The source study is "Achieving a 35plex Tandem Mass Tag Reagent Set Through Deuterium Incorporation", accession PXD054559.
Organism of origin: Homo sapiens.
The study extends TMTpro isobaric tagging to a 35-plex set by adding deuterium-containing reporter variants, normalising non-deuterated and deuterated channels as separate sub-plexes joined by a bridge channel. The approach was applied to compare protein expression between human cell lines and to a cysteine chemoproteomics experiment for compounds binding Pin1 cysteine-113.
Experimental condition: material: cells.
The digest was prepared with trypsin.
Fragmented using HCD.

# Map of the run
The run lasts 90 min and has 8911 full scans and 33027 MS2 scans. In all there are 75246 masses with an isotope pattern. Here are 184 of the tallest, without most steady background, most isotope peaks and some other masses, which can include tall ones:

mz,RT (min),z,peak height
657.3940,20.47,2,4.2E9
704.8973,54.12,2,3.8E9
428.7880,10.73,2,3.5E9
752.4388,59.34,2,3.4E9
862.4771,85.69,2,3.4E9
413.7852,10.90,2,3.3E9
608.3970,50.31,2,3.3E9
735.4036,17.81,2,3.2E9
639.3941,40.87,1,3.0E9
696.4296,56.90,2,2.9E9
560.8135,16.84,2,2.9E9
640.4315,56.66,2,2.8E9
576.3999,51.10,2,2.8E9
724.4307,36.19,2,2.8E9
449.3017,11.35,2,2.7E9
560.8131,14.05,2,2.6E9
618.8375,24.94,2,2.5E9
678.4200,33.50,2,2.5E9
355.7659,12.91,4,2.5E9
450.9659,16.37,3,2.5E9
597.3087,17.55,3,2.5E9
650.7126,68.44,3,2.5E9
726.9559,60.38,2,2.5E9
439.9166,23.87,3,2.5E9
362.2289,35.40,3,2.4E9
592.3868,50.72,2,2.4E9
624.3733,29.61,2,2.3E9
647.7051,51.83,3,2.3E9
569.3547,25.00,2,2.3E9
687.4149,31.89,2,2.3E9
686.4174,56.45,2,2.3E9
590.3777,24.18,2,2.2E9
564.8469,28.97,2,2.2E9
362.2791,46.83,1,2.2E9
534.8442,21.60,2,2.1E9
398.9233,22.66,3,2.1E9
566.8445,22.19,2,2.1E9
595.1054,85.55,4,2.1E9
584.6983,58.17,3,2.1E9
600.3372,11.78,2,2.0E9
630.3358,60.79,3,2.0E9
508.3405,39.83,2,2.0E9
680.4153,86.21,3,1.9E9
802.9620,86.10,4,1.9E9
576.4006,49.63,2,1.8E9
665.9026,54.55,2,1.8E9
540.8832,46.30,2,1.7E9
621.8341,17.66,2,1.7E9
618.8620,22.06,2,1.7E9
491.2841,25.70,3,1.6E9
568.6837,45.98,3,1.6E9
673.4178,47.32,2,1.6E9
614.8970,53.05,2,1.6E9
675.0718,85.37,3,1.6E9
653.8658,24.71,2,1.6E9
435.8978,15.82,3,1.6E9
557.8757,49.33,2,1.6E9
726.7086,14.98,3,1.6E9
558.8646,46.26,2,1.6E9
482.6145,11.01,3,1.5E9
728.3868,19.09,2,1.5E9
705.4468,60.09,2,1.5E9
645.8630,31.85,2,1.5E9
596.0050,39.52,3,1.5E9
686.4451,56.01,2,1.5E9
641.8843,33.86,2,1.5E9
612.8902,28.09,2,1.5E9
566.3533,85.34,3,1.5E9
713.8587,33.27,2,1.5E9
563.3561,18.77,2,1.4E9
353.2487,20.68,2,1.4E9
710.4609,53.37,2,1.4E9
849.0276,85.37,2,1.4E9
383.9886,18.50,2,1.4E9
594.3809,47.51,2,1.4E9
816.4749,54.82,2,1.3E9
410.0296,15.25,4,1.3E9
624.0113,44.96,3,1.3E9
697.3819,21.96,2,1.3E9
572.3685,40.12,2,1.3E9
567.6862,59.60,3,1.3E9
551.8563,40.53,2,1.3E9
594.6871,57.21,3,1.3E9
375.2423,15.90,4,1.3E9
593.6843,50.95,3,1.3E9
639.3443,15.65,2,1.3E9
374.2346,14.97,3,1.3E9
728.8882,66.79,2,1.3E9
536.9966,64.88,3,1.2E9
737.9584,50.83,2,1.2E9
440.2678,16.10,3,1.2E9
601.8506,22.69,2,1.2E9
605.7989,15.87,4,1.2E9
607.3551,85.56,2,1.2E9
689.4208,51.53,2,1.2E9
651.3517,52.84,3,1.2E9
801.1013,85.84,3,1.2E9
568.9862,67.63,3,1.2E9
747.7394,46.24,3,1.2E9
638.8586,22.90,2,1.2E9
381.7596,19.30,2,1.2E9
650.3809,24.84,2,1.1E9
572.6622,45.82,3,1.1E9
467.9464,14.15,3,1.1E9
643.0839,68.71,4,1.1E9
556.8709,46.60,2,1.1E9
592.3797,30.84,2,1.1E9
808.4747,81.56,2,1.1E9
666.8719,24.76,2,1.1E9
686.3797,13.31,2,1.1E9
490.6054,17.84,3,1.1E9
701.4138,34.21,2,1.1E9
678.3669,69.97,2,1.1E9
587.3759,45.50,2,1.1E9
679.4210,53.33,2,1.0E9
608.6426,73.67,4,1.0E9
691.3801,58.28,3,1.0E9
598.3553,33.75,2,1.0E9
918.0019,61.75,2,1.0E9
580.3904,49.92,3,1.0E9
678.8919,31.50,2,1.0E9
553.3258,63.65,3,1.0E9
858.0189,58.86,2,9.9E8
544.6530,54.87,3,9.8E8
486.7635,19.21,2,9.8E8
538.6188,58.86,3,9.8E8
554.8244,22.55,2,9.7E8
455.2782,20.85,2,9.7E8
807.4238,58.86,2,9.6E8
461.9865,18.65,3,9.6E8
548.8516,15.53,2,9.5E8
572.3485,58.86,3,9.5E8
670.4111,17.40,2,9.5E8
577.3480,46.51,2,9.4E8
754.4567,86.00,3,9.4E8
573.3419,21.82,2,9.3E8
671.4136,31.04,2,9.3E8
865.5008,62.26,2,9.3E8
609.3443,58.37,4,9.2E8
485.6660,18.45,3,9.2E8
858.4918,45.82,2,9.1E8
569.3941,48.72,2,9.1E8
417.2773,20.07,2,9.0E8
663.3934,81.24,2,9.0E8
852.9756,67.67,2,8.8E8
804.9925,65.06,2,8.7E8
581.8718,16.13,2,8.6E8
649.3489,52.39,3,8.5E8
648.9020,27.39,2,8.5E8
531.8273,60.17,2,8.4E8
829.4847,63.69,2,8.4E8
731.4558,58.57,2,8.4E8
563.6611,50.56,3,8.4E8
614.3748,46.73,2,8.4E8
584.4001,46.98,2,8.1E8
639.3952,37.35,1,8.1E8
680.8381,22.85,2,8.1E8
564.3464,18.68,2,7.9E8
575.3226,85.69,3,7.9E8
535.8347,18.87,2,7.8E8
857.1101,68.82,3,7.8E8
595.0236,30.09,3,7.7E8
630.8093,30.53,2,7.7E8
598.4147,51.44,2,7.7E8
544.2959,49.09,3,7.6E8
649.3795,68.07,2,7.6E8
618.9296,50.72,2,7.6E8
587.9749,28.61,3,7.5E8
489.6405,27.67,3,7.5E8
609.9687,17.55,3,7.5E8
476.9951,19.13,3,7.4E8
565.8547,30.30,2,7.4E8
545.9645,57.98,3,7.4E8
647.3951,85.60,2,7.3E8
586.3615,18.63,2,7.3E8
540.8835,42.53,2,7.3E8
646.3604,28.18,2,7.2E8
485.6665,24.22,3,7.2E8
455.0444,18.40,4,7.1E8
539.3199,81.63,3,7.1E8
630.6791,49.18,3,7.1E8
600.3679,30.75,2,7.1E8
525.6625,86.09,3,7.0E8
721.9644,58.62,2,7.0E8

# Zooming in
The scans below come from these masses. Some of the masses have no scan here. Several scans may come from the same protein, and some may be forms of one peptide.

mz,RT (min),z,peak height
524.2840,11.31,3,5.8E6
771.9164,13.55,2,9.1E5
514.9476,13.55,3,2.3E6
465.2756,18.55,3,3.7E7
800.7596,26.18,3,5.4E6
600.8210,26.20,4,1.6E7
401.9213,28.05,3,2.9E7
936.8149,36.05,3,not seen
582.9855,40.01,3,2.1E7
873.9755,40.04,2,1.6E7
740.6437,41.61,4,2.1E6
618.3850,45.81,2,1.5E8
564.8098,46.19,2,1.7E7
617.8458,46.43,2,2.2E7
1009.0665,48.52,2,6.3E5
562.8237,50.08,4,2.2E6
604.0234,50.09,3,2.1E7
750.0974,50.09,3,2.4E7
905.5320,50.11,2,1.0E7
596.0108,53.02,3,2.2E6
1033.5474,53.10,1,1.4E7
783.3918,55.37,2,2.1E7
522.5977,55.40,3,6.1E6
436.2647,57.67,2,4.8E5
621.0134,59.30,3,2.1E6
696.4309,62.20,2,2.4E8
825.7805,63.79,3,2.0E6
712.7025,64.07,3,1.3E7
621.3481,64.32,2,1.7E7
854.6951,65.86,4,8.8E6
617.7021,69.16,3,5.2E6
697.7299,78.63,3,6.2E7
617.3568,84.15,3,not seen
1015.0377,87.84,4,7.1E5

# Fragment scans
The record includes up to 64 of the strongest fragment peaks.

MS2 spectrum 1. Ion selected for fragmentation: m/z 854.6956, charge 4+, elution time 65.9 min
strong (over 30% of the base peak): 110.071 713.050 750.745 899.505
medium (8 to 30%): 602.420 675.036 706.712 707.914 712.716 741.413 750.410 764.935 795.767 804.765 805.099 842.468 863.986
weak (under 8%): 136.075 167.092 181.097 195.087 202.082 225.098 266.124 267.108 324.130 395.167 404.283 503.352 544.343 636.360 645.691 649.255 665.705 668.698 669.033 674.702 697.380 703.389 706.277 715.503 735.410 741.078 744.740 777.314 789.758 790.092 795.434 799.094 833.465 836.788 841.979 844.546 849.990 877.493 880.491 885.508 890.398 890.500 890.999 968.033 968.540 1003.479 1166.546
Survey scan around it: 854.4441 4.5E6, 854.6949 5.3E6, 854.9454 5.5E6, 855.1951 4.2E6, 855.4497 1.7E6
Top candidate: (tmtpro)-VVVLESRPTENPTAHSNLYILAGHENSY via the M+1 peak
Probability: 85%
Could also be: (tmtpro)-VVVLESRPTENPTAHSN(deam)LYILAGHENSY [5%]
Deamidation and a 13C precursor both add about 1 Da.
Ion assignments, taking the likeliest candidate: Imm-H (110.07); Imm-Y (136.08); int(GH-CO) (167.09); int(GH) (195.09); int(SN) (202.08); int(HS) (225.10); int(AGH) (266.12); int(HE) (267.11); int(GHE) (324.13); int(AGHE) (395.17); b(1)+ (404.28); b(2)+ (503.35); b(7)++ (544.34); b(3)+ (602.42); b(15)+++ (645.69); y(5)+ (649.26); b(16)+++ (674.70); b(16)+++ M+1 (675.04); y(6)+ (706.28); b(10)++ (707.91); b(17)+++ (712.72); b(17)+++ M+1 (713.05); b(4)+ (715.50); b(18)+++ (750.41); b(18)+++ M+1 (750.75); b(11)++ (764.94); y(7)+ (777.31); b(19)+++ (804.77); b(19)+++ M+1 (805.10); b(20)+++ (842.47); b(5)+ (844.55); b(13)++ (863.99); y(8)+ (890.40); b(14)-H2O++ (890.50); b(14)-H2O++ M+1 (891.00); b(14)++ (899.51); b(15)++ (968.03); b(15)++ M+1 (968.54); y(9)+ (1003.48); y(10)+ (1166.55)

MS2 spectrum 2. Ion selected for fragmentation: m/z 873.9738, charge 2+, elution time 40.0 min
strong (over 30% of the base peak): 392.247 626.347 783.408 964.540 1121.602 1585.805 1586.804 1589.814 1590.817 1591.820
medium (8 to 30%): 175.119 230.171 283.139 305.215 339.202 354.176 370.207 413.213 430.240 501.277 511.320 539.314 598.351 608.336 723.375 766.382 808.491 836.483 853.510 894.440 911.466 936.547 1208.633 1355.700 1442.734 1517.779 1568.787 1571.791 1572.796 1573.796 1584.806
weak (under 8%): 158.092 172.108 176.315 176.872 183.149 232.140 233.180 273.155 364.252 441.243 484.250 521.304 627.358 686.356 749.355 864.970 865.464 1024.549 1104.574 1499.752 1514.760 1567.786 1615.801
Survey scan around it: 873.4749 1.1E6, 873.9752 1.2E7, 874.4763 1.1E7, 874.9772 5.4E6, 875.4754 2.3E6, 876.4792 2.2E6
Top candidate: (tmtpro)-SFSPLQPGQAPTGR
Probability: 99%
Ion assignments: y(1)-NH3+ (158.09); y(1)+ (175.12); y(2)+ (232.14); int(QPG) (283.14); intact tag (305.22); int(PLQ) (339.20); int(PGQA) (354.18); a(1)+ (364.25); b(1)+ (392.25); y(4)-NH3+ (413.21); y(4)+ (430.24); y(5)-NH3+ (484.25); y(5)+ (501.28); a(2)+ (511.32); b(2)-H2O+ (521.30); b(2)+ (539.31); a(3)+ (598.35); b(3)-H2O+ (608.34); b(3)+ (626.35); y(7)+ (686.36); y(8)-NH3+ (766.38); y(8)+ (783.41); a(5)+ (808.49); b(5)+ (836.48); precursor-H2O++ (864.97); precursor-NH3++ (865.46); y(9)-NH3+ (894.44); y(9)+ (911.47); a(6)+ (936.55); b(6)+ (964.54); y(10)+ (1024.55); y(11)-NH3+ (1104.57); y(11)+ (1121.60); y(12)+ (1208.63); y(13)+ (1355.70)

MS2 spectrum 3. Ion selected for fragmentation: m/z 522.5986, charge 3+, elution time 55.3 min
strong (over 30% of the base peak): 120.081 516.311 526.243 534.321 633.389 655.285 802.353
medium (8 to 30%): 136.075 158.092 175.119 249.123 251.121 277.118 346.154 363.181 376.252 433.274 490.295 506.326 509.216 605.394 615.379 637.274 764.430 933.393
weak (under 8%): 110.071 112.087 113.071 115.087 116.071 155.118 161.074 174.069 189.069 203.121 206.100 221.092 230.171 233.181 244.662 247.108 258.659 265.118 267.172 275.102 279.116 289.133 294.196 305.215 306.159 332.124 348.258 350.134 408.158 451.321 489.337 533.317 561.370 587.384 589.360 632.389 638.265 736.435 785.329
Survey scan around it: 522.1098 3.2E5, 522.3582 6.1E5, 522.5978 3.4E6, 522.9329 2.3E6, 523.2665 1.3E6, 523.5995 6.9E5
Top candidate: (tmtpro)-AGTVMFEYGMR
Probability: 99%
Ion assignments: Imm-R-NH3 (112.09); Imm-F (120.08); Imm-Y (136.08); y(1)-NH3+ (158.09); int(GM-CO) (161.07); y(1)+ (175.12); int(GM) (189.07); int(YG) (221.09); int(FE-CO) (249.12); int(MF-CO) (251.12); int(FE) (277.12); int(MF) (279.12); y(2)-NH3+ (289.13); intact tag (305.22); y(2)+ (306.16); int(EYG-H2O) (332.12); y(3)-NH3+ (346.15); a(1)+ (348.26); int(EYG) (350.13); y(3)+ (363.18); b(1)+ (376.25); int(MFE) (408.16); b(2)+ (433.27); a(3)+ (506.33); y(4)-NH3+ (509.22); b(3)-H2O+ (516.31); y(4)+ (526.24); b(3)+ (534.32); a(4)+ (605.39); b(4)-H2O+ (615.38); b(4)+ (633.39); y(5)-H2O+ (637.27); y(5)-NH3+ (638.27); y(5)+ (655.29); a(5)+ (736.44); b(5)+ (764.43); y(6)-NH3+ (785.33); y(6)+ (802.35); y(7)+ (933.39)

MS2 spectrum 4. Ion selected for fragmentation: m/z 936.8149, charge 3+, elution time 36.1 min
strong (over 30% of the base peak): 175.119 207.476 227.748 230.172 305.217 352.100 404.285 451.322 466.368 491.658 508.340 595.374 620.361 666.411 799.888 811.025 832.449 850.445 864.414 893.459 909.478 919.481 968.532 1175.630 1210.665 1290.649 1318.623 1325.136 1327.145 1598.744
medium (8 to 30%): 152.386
Top candidate: (tmtpro)-HAEQERDELADEITNSASGK(tmtpro)
Probability: 90%
Ion assignments: intact tag (305.22); y(1)+ (451.32); y(2)+ (508.34); y(3)+ (595.37); y(4)+ (666.41); b(11)++ (799.89); y(6)-NH3+ (850.45); b(12)++ (864.41); y(7)+ (968.53); y(9)+ (1210.67)

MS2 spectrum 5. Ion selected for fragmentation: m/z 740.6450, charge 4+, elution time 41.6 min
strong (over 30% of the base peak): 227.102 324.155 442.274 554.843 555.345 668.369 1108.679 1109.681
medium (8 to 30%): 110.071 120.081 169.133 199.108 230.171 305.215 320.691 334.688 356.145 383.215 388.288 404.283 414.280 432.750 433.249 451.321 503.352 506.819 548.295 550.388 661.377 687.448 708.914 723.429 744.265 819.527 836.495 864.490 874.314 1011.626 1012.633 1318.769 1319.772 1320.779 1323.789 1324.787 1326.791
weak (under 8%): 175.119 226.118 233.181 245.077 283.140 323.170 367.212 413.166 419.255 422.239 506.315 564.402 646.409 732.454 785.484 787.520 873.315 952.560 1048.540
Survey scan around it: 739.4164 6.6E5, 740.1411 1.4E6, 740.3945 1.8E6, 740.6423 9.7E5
Top candidate: (tmtpro)-HPEPVPEEGSEDELPPQVHK(tmtpro)V via the M+2 peak
Probability: 90%
Ion assignments: Imm-H (110.07); intact tag (305.22); int(PPQ) (323.17); int(PEP) (324.16); b(3)++ (334.69); int(PEE) (356.15); b(4)++ (383.22); int(PEEG) (413.17); a(1)+ (414.28); int(PPQV) (422.24); b(5)++ (432.75); b(5)++ M+1 (433.25); b(1)+ (442.27); y(6)++ (506.32); y(6)++ M+1 (506.82); y(2)+ (550.39); y(7)++ (554.84); y(7)++ M+1 (555.35); b(3)+ (668.37); y(3)+ (687.45); a(5)+ (836.50); b(5)+ (864.49); y(6)+ (1011.63); y(6)+ M+1 (1012.63); y(7)+ (1108.68); y(7)+ M+1 (1109.68)

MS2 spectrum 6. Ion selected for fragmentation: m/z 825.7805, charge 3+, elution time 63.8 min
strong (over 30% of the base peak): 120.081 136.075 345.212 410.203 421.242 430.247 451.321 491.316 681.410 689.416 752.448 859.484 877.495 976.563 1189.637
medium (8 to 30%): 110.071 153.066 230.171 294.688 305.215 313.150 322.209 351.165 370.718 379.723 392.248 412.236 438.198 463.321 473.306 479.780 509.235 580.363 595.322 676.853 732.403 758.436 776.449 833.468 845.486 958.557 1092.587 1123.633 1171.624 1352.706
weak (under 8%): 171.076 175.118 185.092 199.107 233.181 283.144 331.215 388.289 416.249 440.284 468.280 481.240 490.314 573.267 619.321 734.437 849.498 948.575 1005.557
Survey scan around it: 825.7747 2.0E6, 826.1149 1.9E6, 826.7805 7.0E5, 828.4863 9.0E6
Top candidate: (tmtpro)-SVPTSTVFYPSD(-h2o)GVATEK(tmtpro)
Probability: 70%
Could also be: (tmtpro)-SVPTSTVFYPS(-h2o)DGVATEK(tmtpro) [20%]
The doubt is over which residue is modified.
Ion assignments, taking the likeliest candidate: Imm-F (120.08); Imm-Y (136.08); int(PS) (185.09); int(PT) (199.11); intact tag (305.22); b(1)+ (392.25); int(PSD(-h2o)GV) (438.20); y(1)+ (451.32); a(2)+ (463.32); b(2)-H2O+ (473.31); b(2)+ (491.32); int(PSD(-h2o)GVA) (509.24); y(2)+ (580.36); y(9)++ (595.32); y(10)++ (676.85); y(3)+ (681.41); b(4)+ (689.42); y(4)-H2O+ (734.44); y(4)+ (752.45); b(5)-H2O+ (758.44); b(5)+ (776.45); a(6)+ (849.50); b(6)-H2O+ (859.48); b(6)+ (877.50); a(7)+ (948.58); b(7)-H2O+ (958.56); b(7)+ (976.56); y(7)+ (1005.56); y(8)+ (1092.59); b(8)+ (1123.63); y(9)-H2O+ (1171.62); y(9)+ (1189.64); y(10)+ (1352.71)

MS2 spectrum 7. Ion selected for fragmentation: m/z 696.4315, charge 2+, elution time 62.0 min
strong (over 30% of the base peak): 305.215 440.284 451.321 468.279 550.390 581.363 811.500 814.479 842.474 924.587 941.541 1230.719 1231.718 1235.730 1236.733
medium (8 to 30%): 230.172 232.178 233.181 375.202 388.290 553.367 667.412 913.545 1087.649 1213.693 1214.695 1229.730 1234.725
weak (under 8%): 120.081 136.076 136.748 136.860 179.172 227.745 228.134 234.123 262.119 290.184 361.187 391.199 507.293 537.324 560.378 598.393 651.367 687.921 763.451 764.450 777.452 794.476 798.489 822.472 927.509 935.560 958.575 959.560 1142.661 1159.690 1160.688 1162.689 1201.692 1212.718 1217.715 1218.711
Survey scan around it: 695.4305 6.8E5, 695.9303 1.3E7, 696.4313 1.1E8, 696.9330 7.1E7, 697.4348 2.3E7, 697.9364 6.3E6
Top candidate: no peptide assigned

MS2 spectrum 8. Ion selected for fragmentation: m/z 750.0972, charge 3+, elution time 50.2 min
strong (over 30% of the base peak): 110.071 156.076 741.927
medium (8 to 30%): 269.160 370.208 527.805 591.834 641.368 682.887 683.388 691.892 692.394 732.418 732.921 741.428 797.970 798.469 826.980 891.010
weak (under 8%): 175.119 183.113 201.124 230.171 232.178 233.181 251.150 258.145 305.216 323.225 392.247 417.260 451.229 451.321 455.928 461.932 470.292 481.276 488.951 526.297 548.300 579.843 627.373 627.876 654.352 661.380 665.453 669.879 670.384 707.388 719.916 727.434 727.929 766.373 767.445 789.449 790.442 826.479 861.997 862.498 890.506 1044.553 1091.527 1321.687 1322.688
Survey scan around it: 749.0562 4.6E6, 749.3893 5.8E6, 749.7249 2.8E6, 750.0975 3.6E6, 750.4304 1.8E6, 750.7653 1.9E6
Top candidate: (tmtpro)-SK(tmtpro)DDQVTVIGAGVTLH
Probability: 99%
Ion assignments: Imm-H (110.07); y(1)+ (156.08); int(VT-H2O) (183.11); int(VT) (201.12); y(2)-H2O+ (251.15); int(GVT) (258.15); y(2)+ (269.16); intact tag (305.22); y(3)+ (370.21); b(1)+ (392.25); b(3)++ (470.29); y(5)+ (526.30); b(4)++ (527.81); b(5)++ (591.83); b(6)++ (641.37); y(7)+ (654.35); b(7)-H2O++ (682.89); b(7)-H2O++ M+1 (683.39); b(7)++ (691.89); b(7)++ M+1 (692.39); b(8)-H2O++ (732.42); b(8)-NH3++ (732.92); b(8)++ (741.43); b(8)++ M+1 (741.93); y(8)+ (767.45); b(9)-NH3++ (789.45); b(9)++ (797.97); b(9)++ M+1 (798.47); b(10)++ (826.48); b(11)++ (862.00); b(12)++ (890.51); b(12)++ M+1 (891.01)

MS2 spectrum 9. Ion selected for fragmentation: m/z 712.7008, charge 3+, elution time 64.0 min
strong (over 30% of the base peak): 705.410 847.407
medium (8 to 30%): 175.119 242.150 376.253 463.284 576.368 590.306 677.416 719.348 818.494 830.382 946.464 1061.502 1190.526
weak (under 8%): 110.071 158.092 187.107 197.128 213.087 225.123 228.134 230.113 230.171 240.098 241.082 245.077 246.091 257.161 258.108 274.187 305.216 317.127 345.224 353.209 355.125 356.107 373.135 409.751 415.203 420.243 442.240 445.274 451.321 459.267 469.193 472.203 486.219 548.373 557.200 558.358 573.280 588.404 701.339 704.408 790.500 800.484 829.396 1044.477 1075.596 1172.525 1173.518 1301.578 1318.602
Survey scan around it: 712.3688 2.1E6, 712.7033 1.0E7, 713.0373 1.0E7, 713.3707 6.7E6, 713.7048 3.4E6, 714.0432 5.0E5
Top candidate: (tmtpro)-ASLELQEDVQEMNAVR
Probability: 99%
Ion assignments: y(1)-NH3+ (158.09); y(1)+ (175.12); int(VQ) (228.13); int(QE-CO) (230.11); int(QE-H2O) (240.10); int(LQ) (242.15); int(ED) (245.08); int(MN) (246.09); y(2)-NH3+ (257.16); int(QE) (258.11); y(2)+ (274.19); intact tag (305.22); int(MNA) (317.13); y(3)+ (345.22); int(QED-H2O) (355.13); int(QED) (373.14); b(1)+ (376.25); y(7)-H2O++ (415.20); y(4)-NH3+ (442.24); b(2)-H2O+ (445.27); y(4)+ (459.27); b(2)+ (463.28); int(QEDV) (472.20); int(LQED) (486.22); a(3)+ (548.37); b(3)-H2O+ (558.36); y(5)-NH3+ (573.28); b(3)+ (576.37); y(5)+ (590.31); a(4)+ (677.42); y(6)-H2O+ (701.34); b(4)+ (705.41); y(6)+ (719.35); a(5)+ (790.50); b(5)-H2O+ (800.48); b(5)+ (818.49); y(7)-H2O+ (829.40); y(7)-NH3+ (830.38); y(7)+ (847.41); y(9)-NH3+ (1044.48); y(9)+ (1061.50); b(7)+ (1075.60); y(10)-H2O+ (1172.53); y(10)-NH3+ (1173.52); y(11)-NH3+ (1301.58); y(11)+ (1318.60)

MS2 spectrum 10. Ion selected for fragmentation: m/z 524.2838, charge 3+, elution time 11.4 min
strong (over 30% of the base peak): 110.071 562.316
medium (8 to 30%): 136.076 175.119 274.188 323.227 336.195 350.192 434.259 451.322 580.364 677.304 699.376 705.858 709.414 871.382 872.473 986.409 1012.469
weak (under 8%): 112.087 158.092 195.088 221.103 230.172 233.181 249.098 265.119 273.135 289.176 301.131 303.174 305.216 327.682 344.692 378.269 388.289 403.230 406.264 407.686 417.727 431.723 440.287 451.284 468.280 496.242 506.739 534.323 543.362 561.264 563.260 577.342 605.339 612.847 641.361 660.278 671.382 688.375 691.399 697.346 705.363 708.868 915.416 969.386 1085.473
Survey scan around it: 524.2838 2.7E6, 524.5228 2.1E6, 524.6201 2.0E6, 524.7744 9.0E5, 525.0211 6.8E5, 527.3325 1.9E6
Top candidate: (tmtpro)-EQHYEEK(tmtpro)
Probability: 99%
Ion assignments: Imm-H (110.07); Imm-Y (136.08); int(HY-CO) (273.14); int(HY) (301.13); intact tag (305.22); b(3)++ (350.19); a(1)+ (406.26); b(4)++ (431.72); b(1)+ (434.26); y(1)+ (451.32); b(5)++ (496.24); a(2)+ (534.32); b(2)+ (562.32); y(2)+ (580.36); a(3)+ (671.38); y(3)-H2O+ (691.40); b(3)+ (699.38); y(3)+ (709.41); y(4)+ (872.47)

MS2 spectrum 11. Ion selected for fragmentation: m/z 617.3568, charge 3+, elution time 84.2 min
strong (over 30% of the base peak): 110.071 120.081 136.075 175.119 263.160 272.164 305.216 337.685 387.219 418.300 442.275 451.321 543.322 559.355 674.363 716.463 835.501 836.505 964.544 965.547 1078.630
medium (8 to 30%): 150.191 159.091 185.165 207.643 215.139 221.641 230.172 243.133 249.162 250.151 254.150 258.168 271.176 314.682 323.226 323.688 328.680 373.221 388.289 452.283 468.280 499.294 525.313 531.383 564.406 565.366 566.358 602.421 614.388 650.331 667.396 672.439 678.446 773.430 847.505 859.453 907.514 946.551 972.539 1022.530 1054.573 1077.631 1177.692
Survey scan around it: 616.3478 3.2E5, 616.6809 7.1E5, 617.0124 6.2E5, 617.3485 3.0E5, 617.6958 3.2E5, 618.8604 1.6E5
Top candidate: (tmtpro)-HTMVIEYIGTIIR
Probability: 99%
Ion assignments: Imm-H (110.07); Imm-Y (136.08); y(1)+ (175.12); int(TI) (215.14); b(1)++ (221.64); int(IE) (243.13); b(2)-H2O++ (263.16); y(2)-NH3+ (271.18); b(2)++ (272.16); intact tag (305.22); b(3)-H2O++ (328.68); b(3)++ (337.69); b(4)++ (387.22); b(1)+ (442.28); b(2)-H2O+ (525.31); b(2)+ (543.32); y(5)+ (559.36); y(6)+ (672.44); b(3)+ (674.36); b(4)+ (773.43); y(7)+ (835.50); y(8)+ (964.54); y(9)+ (1077.63)

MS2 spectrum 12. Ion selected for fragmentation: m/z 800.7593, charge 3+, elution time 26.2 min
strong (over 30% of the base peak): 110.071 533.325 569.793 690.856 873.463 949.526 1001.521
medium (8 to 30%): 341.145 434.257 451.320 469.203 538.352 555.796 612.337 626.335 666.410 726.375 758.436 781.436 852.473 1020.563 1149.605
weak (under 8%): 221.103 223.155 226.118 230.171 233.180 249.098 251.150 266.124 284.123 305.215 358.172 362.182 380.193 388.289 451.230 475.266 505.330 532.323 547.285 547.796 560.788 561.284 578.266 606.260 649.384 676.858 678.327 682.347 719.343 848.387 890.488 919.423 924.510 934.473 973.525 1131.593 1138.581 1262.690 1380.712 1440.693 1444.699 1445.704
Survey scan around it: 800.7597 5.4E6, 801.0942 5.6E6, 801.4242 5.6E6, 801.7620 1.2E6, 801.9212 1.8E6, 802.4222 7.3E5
Top candidate: (tmtpro)-EVPQDQHLEAPADQSK(tmtpro)
Probability: 99%
Ion assignments: Imm-H (110.07); int(HL-CO) (223.16); int(PQ) (226.12); int(HL) (251.15); int(QH) (266.12); int(PAD) (284.12); intact tag (305.22); int(PQD) (341.15); int(HLE-H2O) (362.18); int(HLE) (380.19); b(1)+ (434.26); int(HLEA) (451.23); y(1)+ (451.32); int(PQDQ) (469.20); y(6)++ (475.27); a(2)+ (505.33); b(2)+ (533.33); y(2)+ (538.35); b(7)-H2O++ (560.79); b(7)-NH3++ (561.28); b(7)++ (569.79); int(PQDQH) (606.26); b(8)++ (626.34); y(3)-NH3+ (649.38); y(3)+ (666.41); b(9)-NH3++ (682.35); b(9)++ (690.86); int(PQDQHL) (719.34); b(10)++ (726.38); b(4)+ (758.44); y(4)+ (781.44); y(5)+ (852.47); b(5)+ (873.46); y(14)++ (934.47); y(6)+ (949.53); a(6)+ (973.53); b(6)+ (1001.52); y(7)+ (1020.56); y(8)-H2O+ (1131.59); b(7)+ (1138.58); y(8)+ (1149.61); y(9)+ (1262.69); b(9)+ (1380.71)

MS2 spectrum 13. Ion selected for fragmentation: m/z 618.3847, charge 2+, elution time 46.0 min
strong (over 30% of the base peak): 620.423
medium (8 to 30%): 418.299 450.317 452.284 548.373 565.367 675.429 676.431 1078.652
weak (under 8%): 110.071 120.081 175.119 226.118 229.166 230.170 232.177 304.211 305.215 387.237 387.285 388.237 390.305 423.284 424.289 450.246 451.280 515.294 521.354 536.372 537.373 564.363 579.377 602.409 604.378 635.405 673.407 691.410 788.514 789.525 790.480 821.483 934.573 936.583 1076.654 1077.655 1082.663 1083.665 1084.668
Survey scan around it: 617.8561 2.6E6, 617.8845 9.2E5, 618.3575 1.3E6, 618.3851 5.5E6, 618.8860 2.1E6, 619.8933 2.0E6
Top candidate: no peptide assigned

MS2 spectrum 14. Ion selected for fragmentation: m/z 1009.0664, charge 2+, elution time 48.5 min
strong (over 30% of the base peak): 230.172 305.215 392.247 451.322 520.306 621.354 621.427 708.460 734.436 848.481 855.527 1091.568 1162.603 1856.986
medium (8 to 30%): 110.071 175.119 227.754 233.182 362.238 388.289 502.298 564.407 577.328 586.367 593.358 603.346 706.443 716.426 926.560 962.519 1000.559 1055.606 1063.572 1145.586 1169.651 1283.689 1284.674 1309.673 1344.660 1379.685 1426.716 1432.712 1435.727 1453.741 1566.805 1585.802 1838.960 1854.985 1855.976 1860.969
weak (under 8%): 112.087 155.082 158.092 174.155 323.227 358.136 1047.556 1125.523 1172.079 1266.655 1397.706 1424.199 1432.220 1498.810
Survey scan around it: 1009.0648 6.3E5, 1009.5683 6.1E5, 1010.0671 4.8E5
Top candidate: (tmtpro)-SQTINNEAFSGIK(tmtpro)
Probability: 99%
Ion assignments: intact tag (305.22); int(NNE) (358.14); b(1)+ (392.25); y(1)+ (451.32); b(2)-H2O+ (502.30); b(2)+ (520.31); y(2)+ (564.41); a(3)+ (593.36); b(3)-H2O+ (603.35); b(3)+ (621.35); y(3)+ (621.43); a(4)+ (706.44); y(4)+ (708.46); b(4)-H2O+ (716.43); b(4)+ (734.44); b(5)+ (848.48); y(5)+ (855.53); y(6)+ (926.56); b(6)+ (962.52); precursor-NH3++ (1000.56); y(7)+ (1055.61); a(7)+ (1063.57); b(7)+ (1091.57); b(8)-NH3+ (1145.59); b(8)+ (1162.60); y(8)+ (1169.65); y(9)+ (1283.69); b(9)+ (1309.67); b(10)-NH3+ (1379.69); b(11)-H2O+ (1435.73); b(12)+ (1566.81)

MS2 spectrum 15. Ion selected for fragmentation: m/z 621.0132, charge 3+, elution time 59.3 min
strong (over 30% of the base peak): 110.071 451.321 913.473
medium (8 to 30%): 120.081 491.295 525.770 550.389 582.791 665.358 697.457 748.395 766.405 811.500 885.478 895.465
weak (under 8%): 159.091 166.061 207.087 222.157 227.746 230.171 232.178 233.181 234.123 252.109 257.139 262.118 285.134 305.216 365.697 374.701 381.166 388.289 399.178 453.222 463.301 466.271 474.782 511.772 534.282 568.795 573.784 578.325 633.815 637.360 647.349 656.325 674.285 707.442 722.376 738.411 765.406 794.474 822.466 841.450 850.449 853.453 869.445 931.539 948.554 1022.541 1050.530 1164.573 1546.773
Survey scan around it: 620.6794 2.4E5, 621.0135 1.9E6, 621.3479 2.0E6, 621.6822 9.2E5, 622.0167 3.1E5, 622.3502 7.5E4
Top candidate: (tmtpro)-WSSTFHNFVK(tmtpro)
Probability: 99%
Ion assignments: Imm-H (110.07); Imm-F (120.08); Imm-W (159.09); int(NF-CO) (234.12); int(HN) (252.11); int(FH-CO) (257.14); int(NF) (262.12); int(FH) (285.13); intact tag (305.22); int(FHN) (399.18); y(1)+ (451.32); a(1)+ (463.30); y(5)-NH3++ (466.27); y(5)++ (474.78); b(1)+ (491.30); b(6)++ (525.77); y(2)+ (550.39); b(7)-H2O++ (573.78); b(2)+ (578.33); b(7)++ (582.79); a(3)+ (637.36); b(3)-H2O+ (647.35); b(8)++ (656.33); b(3)+ (665.36); y(3)+ (697.46); a(4)+ (738.41); b(4)-H2O+ (748.40); b(4)+ (766.41); y(4)-NH3+ (794.47); y(4)+ (811.50); a(5)+ (885.48); b(5)-H2O+ (895.47); b(5)+ (913.47); y(5)-NH3+ (931.54); y(5)+ (948.55); a(6)+ (1022.54); b(6)+ (1050.53); b(7)+ (1164.57)

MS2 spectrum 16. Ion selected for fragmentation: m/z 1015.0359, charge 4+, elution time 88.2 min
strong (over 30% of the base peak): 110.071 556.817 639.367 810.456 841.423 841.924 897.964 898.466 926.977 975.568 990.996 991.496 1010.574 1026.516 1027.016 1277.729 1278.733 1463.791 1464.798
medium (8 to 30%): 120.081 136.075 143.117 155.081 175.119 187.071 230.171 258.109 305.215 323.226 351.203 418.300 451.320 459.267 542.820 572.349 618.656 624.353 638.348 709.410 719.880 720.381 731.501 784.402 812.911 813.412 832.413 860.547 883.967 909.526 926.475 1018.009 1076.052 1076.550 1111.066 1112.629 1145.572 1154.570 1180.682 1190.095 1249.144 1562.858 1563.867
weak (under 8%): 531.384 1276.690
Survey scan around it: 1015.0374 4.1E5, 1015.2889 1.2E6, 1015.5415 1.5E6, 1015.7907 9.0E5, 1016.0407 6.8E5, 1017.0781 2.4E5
Top candidate: (tmtpro)-ILTVEDHYYEGGIGEAVSSAVVGEPGITVTHLAVNR
Probability: 99%
Ion assignments: Imm-H (110.07); Imm-Y (136.08); int(PG) (155.08); y(1)+ (175.12); int(EG) (187.07); int(GEA) (258.11); intact tag (305.22); b(1)+ (418.30); y(4)+ (459.27); b(2)+ (531.38); b(7)++ (556.82); y(5)+ (572.35); b(8)++ (638.35); y(12)++ (639.37); y(6)+ (709.41); b(9)++ (719.88); b(9)++ M+1 (720.38); b(4)+ (731.50); b(10)++ (784.40); y(7)+ (810.46); b(11)++ (812.91); b(11)++ M+1 (813.41); b(12)-H2O++ (832.41); b(12)++ (841.42); b(12)++ M+1 (841.92); b(5)+ (860.55); b(13)++ (897.96); b(13)++ M+1 (898.47); y(8)+ (909.53); b(14)++ (926.48); b(14)++ M+1 (926.98); b(6)+ (975.57); b(15)++ (991.00); b(15)++ M+1 (991.50); y(9)+ (1010.57); b(16)++ (1026.52); b(16)++ M+1 (1027.02); b(17)++ (1076.05); b(17)++ M+1 (1076.55); b(7)+ (1112.63); y(11)+ (1180.68); y(12)+ (1277.73); y(12)+ M+1 (1278.73); y(14)+ (1463.79); y(14)+ M+1 (1464.80); y(15)+ (1562.86); y(15)+ M+1 (1563.87)

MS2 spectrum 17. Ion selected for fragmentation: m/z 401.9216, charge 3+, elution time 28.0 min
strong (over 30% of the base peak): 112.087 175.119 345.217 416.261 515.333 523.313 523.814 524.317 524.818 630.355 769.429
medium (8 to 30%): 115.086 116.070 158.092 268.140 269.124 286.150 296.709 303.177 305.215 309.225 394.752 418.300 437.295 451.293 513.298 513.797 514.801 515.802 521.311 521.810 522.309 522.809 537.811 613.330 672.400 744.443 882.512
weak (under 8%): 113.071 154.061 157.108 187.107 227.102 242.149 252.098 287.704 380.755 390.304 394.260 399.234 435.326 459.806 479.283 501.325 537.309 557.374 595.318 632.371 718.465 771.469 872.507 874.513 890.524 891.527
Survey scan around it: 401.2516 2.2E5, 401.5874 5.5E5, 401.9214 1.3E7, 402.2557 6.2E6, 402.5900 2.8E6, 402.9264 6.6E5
Top candidate: (tmtpro)-LRDVLQR
Probability: 99%
Ion assignments: Imm-R-NH3 (112.09); y(1)-H2O+ (157.11); y(1)-NH3+ (158.09); y(1)+ (175.12); int(LQ) (242.15); y(2)-NH3+ (286.15); b(2)++ (287.70); y(2)+ (303.18); intact tag (305.22); b(3)++ (345.22); a(1)+ (390.30); b(4)++ (394.75); y(3)-NH3+ (399.23); y(3)+ (416.26); b(1)+ (418.30); b(5)++ (451.29); y(4)+ (515.33); b(2)-NH3+ (557.37); y(5)-NH3+ (613.33); y(5)+ (630.36); b(3)-NH3+ (672.40); y(6)-NH3+ (769.43); b(4)-NH3+ (771.47)

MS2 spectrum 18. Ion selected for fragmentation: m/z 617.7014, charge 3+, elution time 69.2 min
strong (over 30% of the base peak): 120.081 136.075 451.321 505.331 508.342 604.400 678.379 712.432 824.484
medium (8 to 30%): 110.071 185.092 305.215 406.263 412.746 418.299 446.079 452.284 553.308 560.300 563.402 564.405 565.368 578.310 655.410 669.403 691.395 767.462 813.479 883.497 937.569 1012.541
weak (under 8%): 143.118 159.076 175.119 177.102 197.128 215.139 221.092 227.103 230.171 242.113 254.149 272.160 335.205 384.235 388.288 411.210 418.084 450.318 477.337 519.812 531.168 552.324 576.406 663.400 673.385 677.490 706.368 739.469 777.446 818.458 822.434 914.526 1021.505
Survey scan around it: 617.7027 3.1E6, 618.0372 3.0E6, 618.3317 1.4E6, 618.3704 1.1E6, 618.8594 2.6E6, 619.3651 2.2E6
Top candidate: (tmtpro)-TVVYGITTGFGK(tmtpro)
Probability: 99%
Ion assignments: Imm-F (120.08); Imm-Y (136.08); int(TG) (159.08); int(IT-H2O) (197.13); int(IT) (215.14); int(YG) (221.09); int(GIT-H2O) (254.15); int(GIT) (272.16); intact tag (305.22); b(1)+ (406.26); y(1)+ (451.32); a(2)+ (477.34); b(2)+ (505.33); y(2)+ (508.34); a(3)+ (576.41); b(3)+ (604.40); y(3)+ (655.41); y(4)+ (712.43); a(4)+ (739.47); b(4)+ (767.46); y(5)+ (813.48); b(5)+ (824.48); y(6)+ (914.53); b(6)+ (937.57)

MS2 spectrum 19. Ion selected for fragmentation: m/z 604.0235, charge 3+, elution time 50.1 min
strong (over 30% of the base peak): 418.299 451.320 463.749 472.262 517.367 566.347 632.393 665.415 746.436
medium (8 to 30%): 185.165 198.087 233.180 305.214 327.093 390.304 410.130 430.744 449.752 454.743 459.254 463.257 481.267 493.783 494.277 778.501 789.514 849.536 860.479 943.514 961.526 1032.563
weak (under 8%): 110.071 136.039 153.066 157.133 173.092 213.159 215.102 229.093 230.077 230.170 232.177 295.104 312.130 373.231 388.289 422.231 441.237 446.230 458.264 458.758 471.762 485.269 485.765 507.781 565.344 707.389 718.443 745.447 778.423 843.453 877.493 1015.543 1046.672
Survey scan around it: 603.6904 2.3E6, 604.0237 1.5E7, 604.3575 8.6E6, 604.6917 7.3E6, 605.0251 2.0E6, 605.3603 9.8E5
Top candidate: (tmtpro)-LVDNNTALVDK(tmtpro)
Probability: 99%
Ion assignments: int(TA) (173.09); int(LV-CO) (185.17); int(LV) (213.16); int(VD) (215.10); int(NN) (229.09); int(DN) (230.08); intact tag (305.21); a(1)+ (390.30); b(1)+ (418.30); y(1)+ (451.32); b(2)+ (517.37); y(2)+ (566.35); b(3)+ (632.39); y(3)+ (665.42); a(4)+ (718.44); b(4)+ (746.44); y(4)+ (778.50); b(5)-NH3+ (843.45); y(5)+ (849.54); b(5)+ (860.48); b(6)-H2O+ (943.51); b(6)+ (961.53); b(7)-NH3+ (1015.54); b(7)+ (1032.56)

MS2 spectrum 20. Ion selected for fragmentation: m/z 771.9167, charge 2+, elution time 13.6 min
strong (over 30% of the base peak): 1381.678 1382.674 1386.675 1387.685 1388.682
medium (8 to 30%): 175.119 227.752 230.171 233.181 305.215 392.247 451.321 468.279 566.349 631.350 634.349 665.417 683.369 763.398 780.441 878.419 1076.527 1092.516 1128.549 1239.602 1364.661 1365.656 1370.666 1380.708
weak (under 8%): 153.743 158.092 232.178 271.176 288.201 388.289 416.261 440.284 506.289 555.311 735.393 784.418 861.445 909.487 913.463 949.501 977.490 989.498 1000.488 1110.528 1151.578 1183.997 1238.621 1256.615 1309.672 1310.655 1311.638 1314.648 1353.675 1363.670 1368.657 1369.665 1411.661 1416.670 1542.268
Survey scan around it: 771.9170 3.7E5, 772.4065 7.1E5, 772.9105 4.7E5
Top candidate: (tmtpro)-SNQEDVDK(tmtpro)
Probability: 99%
Ion assignments: intact tag (305.22); b(1)+ (392.25); y(1)+ (451.32); b(2)+ (506.29); y(2)+ (566.35); b(3)+ (634.35); y(3)+ (665.42); a(4)+ (735.39); b(4)+ (763.40); y(4)+ (780.44); b(5)+ (878.42); y(5)+ (909.49); b(6)+ (977.49); b(7)+ (1092.52)
Likely co-fragmented peptide: (tmtpro)-YSQTESQQIR (2+, m/z 772.41): y(1)+ (175.12); y(2)+ (288.20); y(3)+ (416.26); b(2)+ (555.31); y(5)+ (631.35); b(3)+ (683.37); b(4)+ (784.42); y(7)+ (861.45); b(5)+ (913.46); y(8)+ (989.50); b(6)+ (1000.49); b(7)+ (1128.55); b(8)+ (1256.62)

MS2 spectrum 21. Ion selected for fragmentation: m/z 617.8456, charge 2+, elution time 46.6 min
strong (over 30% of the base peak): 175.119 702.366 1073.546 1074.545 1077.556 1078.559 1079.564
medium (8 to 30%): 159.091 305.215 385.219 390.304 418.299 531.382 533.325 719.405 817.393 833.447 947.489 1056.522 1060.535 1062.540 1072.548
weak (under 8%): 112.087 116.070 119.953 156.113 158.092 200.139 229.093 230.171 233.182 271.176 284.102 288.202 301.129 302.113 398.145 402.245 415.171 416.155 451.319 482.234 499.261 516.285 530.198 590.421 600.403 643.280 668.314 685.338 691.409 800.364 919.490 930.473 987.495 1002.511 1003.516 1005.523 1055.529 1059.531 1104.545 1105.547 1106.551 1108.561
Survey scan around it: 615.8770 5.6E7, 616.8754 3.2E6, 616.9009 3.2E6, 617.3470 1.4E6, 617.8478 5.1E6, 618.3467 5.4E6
Top candidate: (tmtpro)-IDWNNIR
Probability: 99%
Ion assignments: Imm-R-NH3 (112.09); y(1)-NH3+ (158.09); Imm-W (159.09); y(1)+ (175.12); int(NN) (229.09); y(2)-NH3+ (271.18); y(2)+ (288.20); int(WN) (301.13); int(DW) (302.11); intact tag (305.22); y(3)-NH3+ (385.22); a(1)+ (390.30); y(3)+ (402.25); int(WNN) (415.17); int(DWN) (416.16); b(1)+ (418.30); y(4)-NH3+ (499.26); y(4)+ (516.29); int(DWNN) (530.20); b(2)+ (533.33); y(5)-NH3+ (685.34); a(3)+ (691.41); y(5)+ (702.37); b(3)+ (719.41); y(6)-NH3+ (800.36); y(6)+ (817.39); b(4)+ (833.45); a(5)+ (919.49); b(5)+ (947.49)

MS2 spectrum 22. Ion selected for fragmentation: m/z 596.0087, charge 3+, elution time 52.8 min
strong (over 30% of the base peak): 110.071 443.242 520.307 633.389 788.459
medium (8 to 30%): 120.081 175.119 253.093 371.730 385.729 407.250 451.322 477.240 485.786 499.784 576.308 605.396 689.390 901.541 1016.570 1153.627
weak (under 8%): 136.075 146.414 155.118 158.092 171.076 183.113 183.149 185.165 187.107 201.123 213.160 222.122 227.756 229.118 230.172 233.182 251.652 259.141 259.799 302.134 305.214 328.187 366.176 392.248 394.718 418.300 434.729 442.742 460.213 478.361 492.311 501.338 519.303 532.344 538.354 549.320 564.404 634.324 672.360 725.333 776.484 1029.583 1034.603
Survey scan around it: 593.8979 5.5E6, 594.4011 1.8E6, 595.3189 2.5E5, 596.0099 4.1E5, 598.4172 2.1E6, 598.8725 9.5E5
Top candidate: (tmtpro)-SQIHDIVLVGGSTR
Probability: 99%
Ion assignments: Imm-H (110.07); y(1)-NH3+ (158.09); y(1)+ (175.12); int(IV-CO) (185.17); int(DI-CO) (201.12); int(IV) (213.16); int(DI) (229.12); int(HD) (253.09); y(2)-NH3+ (259.14); intact tag (305.21); int(DIV) (328.19); int(IHD) (366.18); b(4)++ (385.73); b(1)+ (392.25); b(5)-NH3++ (434.73); b(5)++ (443.24); y(5)-NH3+ (460.21); y(5)+ (477.24); a(2)+ (492.31); b(6)++ (499.78); b(2)+ (520.31); b(7)++ (549.32); y(6)+ (576.31); a(3)+ (605.40); b(3)+ (633.39); y(7)-NH3+ (672.36); y(7)+ (689.39); y(8)+ (788.46); y(9)+ (901.54); y(10)+ (1016.57); y(11)+ (1153.63)

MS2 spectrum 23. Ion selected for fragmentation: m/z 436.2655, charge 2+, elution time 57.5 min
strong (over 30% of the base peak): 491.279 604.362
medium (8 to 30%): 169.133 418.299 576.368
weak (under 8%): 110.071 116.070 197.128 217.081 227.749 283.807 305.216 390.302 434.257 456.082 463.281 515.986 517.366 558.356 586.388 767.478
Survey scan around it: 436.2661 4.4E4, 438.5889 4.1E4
Top candidate: unidentified

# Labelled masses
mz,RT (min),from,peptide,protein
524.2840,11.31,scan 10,(tmtpro)-EQHYEEK(tmtpro),CIT
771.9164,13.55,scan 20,(tmtpro)-SNQEDVDK(tmtpro),MTUS1
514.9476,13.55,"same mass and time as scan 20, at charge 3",(tmtpro)-SNQEDVDK(tmtpro),MTUS1
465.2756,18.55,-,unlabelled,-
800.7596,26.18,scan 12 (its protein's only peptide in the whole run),(tmtpro)-EVPQDQHLEAPADQSK(tmtpro),MRPS23 (rests on one peptide)
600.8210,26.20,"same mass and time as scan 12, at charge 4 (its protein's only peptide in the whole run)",(tmtpro)-EVPQDQHLEAPADQSK(tmtpro),MRPS23 (rests on one peptide)
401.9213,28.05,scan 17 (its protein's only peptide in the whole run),(tmtpro)-LRDVLQR,ZC3HAV1L (rests on one peptide)
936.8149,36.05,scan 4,(tmtpro)-HAEQERDELADEITNSASGK(tmtpro),MYH10
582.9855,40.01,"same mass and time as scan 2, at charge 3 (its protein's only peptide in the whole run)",(tmtpro)-SFSPLQPGQAPTGR,ATG9A (rests on one peptide)
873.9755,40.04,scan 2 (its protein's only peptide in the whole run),(tmtpro)-SFSPLQPGQAPTGR,ATG9A (rests on one peptide)
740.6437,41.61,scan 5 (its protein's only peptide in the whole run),(tmtpro)-HPEPVPEEGSEDELPPQVHK(tmtpro)V via the M+2 peak,ATG9A (rests on one peptide)
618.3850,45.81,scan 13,unlabelled,-
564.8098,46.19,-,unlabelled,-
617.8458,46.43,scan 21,(tmtpro)-IDWNNIR,CIT
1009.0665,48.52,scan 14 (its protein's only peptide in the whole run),(tmtpro)-SQTINNEAFSGIK(tmtpro),TDRD3 (or a close relative) (rests on one peptide)
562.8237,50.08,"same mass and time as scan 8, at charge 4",(tmtpro)-SK(tmtpro)DDQVTVIGAGVTLH,TKT
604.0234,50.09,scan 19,(tmtpro)-LVDNNTALVDK(tmtpro),MTUS1
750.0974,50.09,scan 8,(tmtpro)-SK(tmtpro)DDQVTVIGAGVTLH,TKT
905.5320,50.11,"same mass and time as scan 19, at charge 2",(tmtpro)-LVDNNTALVDK(tmtpro),MTUS1
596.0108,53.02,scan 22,(tmtpro)-SQIHDIVLVGGSTR,HSPA8
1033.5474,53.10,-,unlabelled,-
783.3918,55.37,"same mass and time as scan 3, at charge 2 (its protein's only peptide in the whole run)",(tmtpro)-AGTVMFEYGMR,NUP160 (rests on one peptide)
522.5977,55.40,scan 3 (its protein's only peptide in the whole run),(tmtpro)-AGTVMFEYGMR,NUP160 (rests on one peptide)
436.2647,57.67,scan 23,unlabelled,-
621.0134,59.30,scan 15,(tmtpro)-WSSTFHNFVK(tmtpro),MAP4K5
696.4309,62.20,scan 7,unlabelled,-
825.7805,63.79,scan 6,(tmtpro)-SVPTSTVFYPSD(-h2o)GVATEK(tmtpro) (site uncertain),TKT
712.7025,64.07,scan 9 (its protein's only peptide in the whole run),(tmtpro)-ASLELQEDVQEMNAVR,ALAS1 (rests on one peptide)
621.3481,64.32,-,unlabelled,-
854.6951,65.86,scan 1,(tmtpro)-VVVLESRPTENPTAHSNLYILAGHENSY via the M+1 peak,MAP4K5
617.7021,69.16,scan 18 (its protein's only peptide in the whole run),(tmtpro)-TVVYGITTGFGK(tmtpro),HAL (rests on one peptide)
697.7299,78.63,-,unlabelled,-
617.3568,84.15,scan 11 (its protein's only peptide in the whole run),(tmtpro)-HTMVIEYIGTIIR,KMT2D (or a close relative) (rests on one peptide)
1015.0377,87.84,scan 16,(tmtpro)-ILTVEDHYYEGGIGEAVSSAVVGEPGITVTHLAVNR,TKT

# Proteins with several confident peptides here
- Scans 1 and 15: 2 peptides of Mitogen-activated protein kinase kinase kinase kinase 5 (MAP4K5, Q9Y4K4). These scans cover residues 246-255 and 819-846 of its 846 residues.
- Scans 2 and 5: 2 peptides of Autophagy-related protein 9A (ATG9A, Q7Z3C6). These scans cover residues 654-667 and 819-839 of its 839 residues.
- Scans 6, 8 and 16: 3 peptides of Transketolase (TKT, P29401). These scans cover residues 439-456, 498-513 and 556-591 of its 623 residues.
- Scans 10 and 21: 2 peptides of Citron Rho-interacting kinase (CIT, O14578). These scans cover residues 363-369 and 718-724 of its 2027 residues.
- Scans 19 and 20: 2 peptides of Microtubule-associated tumor suppressor 1 (MTUS1, Q9ULD2). These scans cover residues 610-617 and 1167-1177 of its 1270 residues.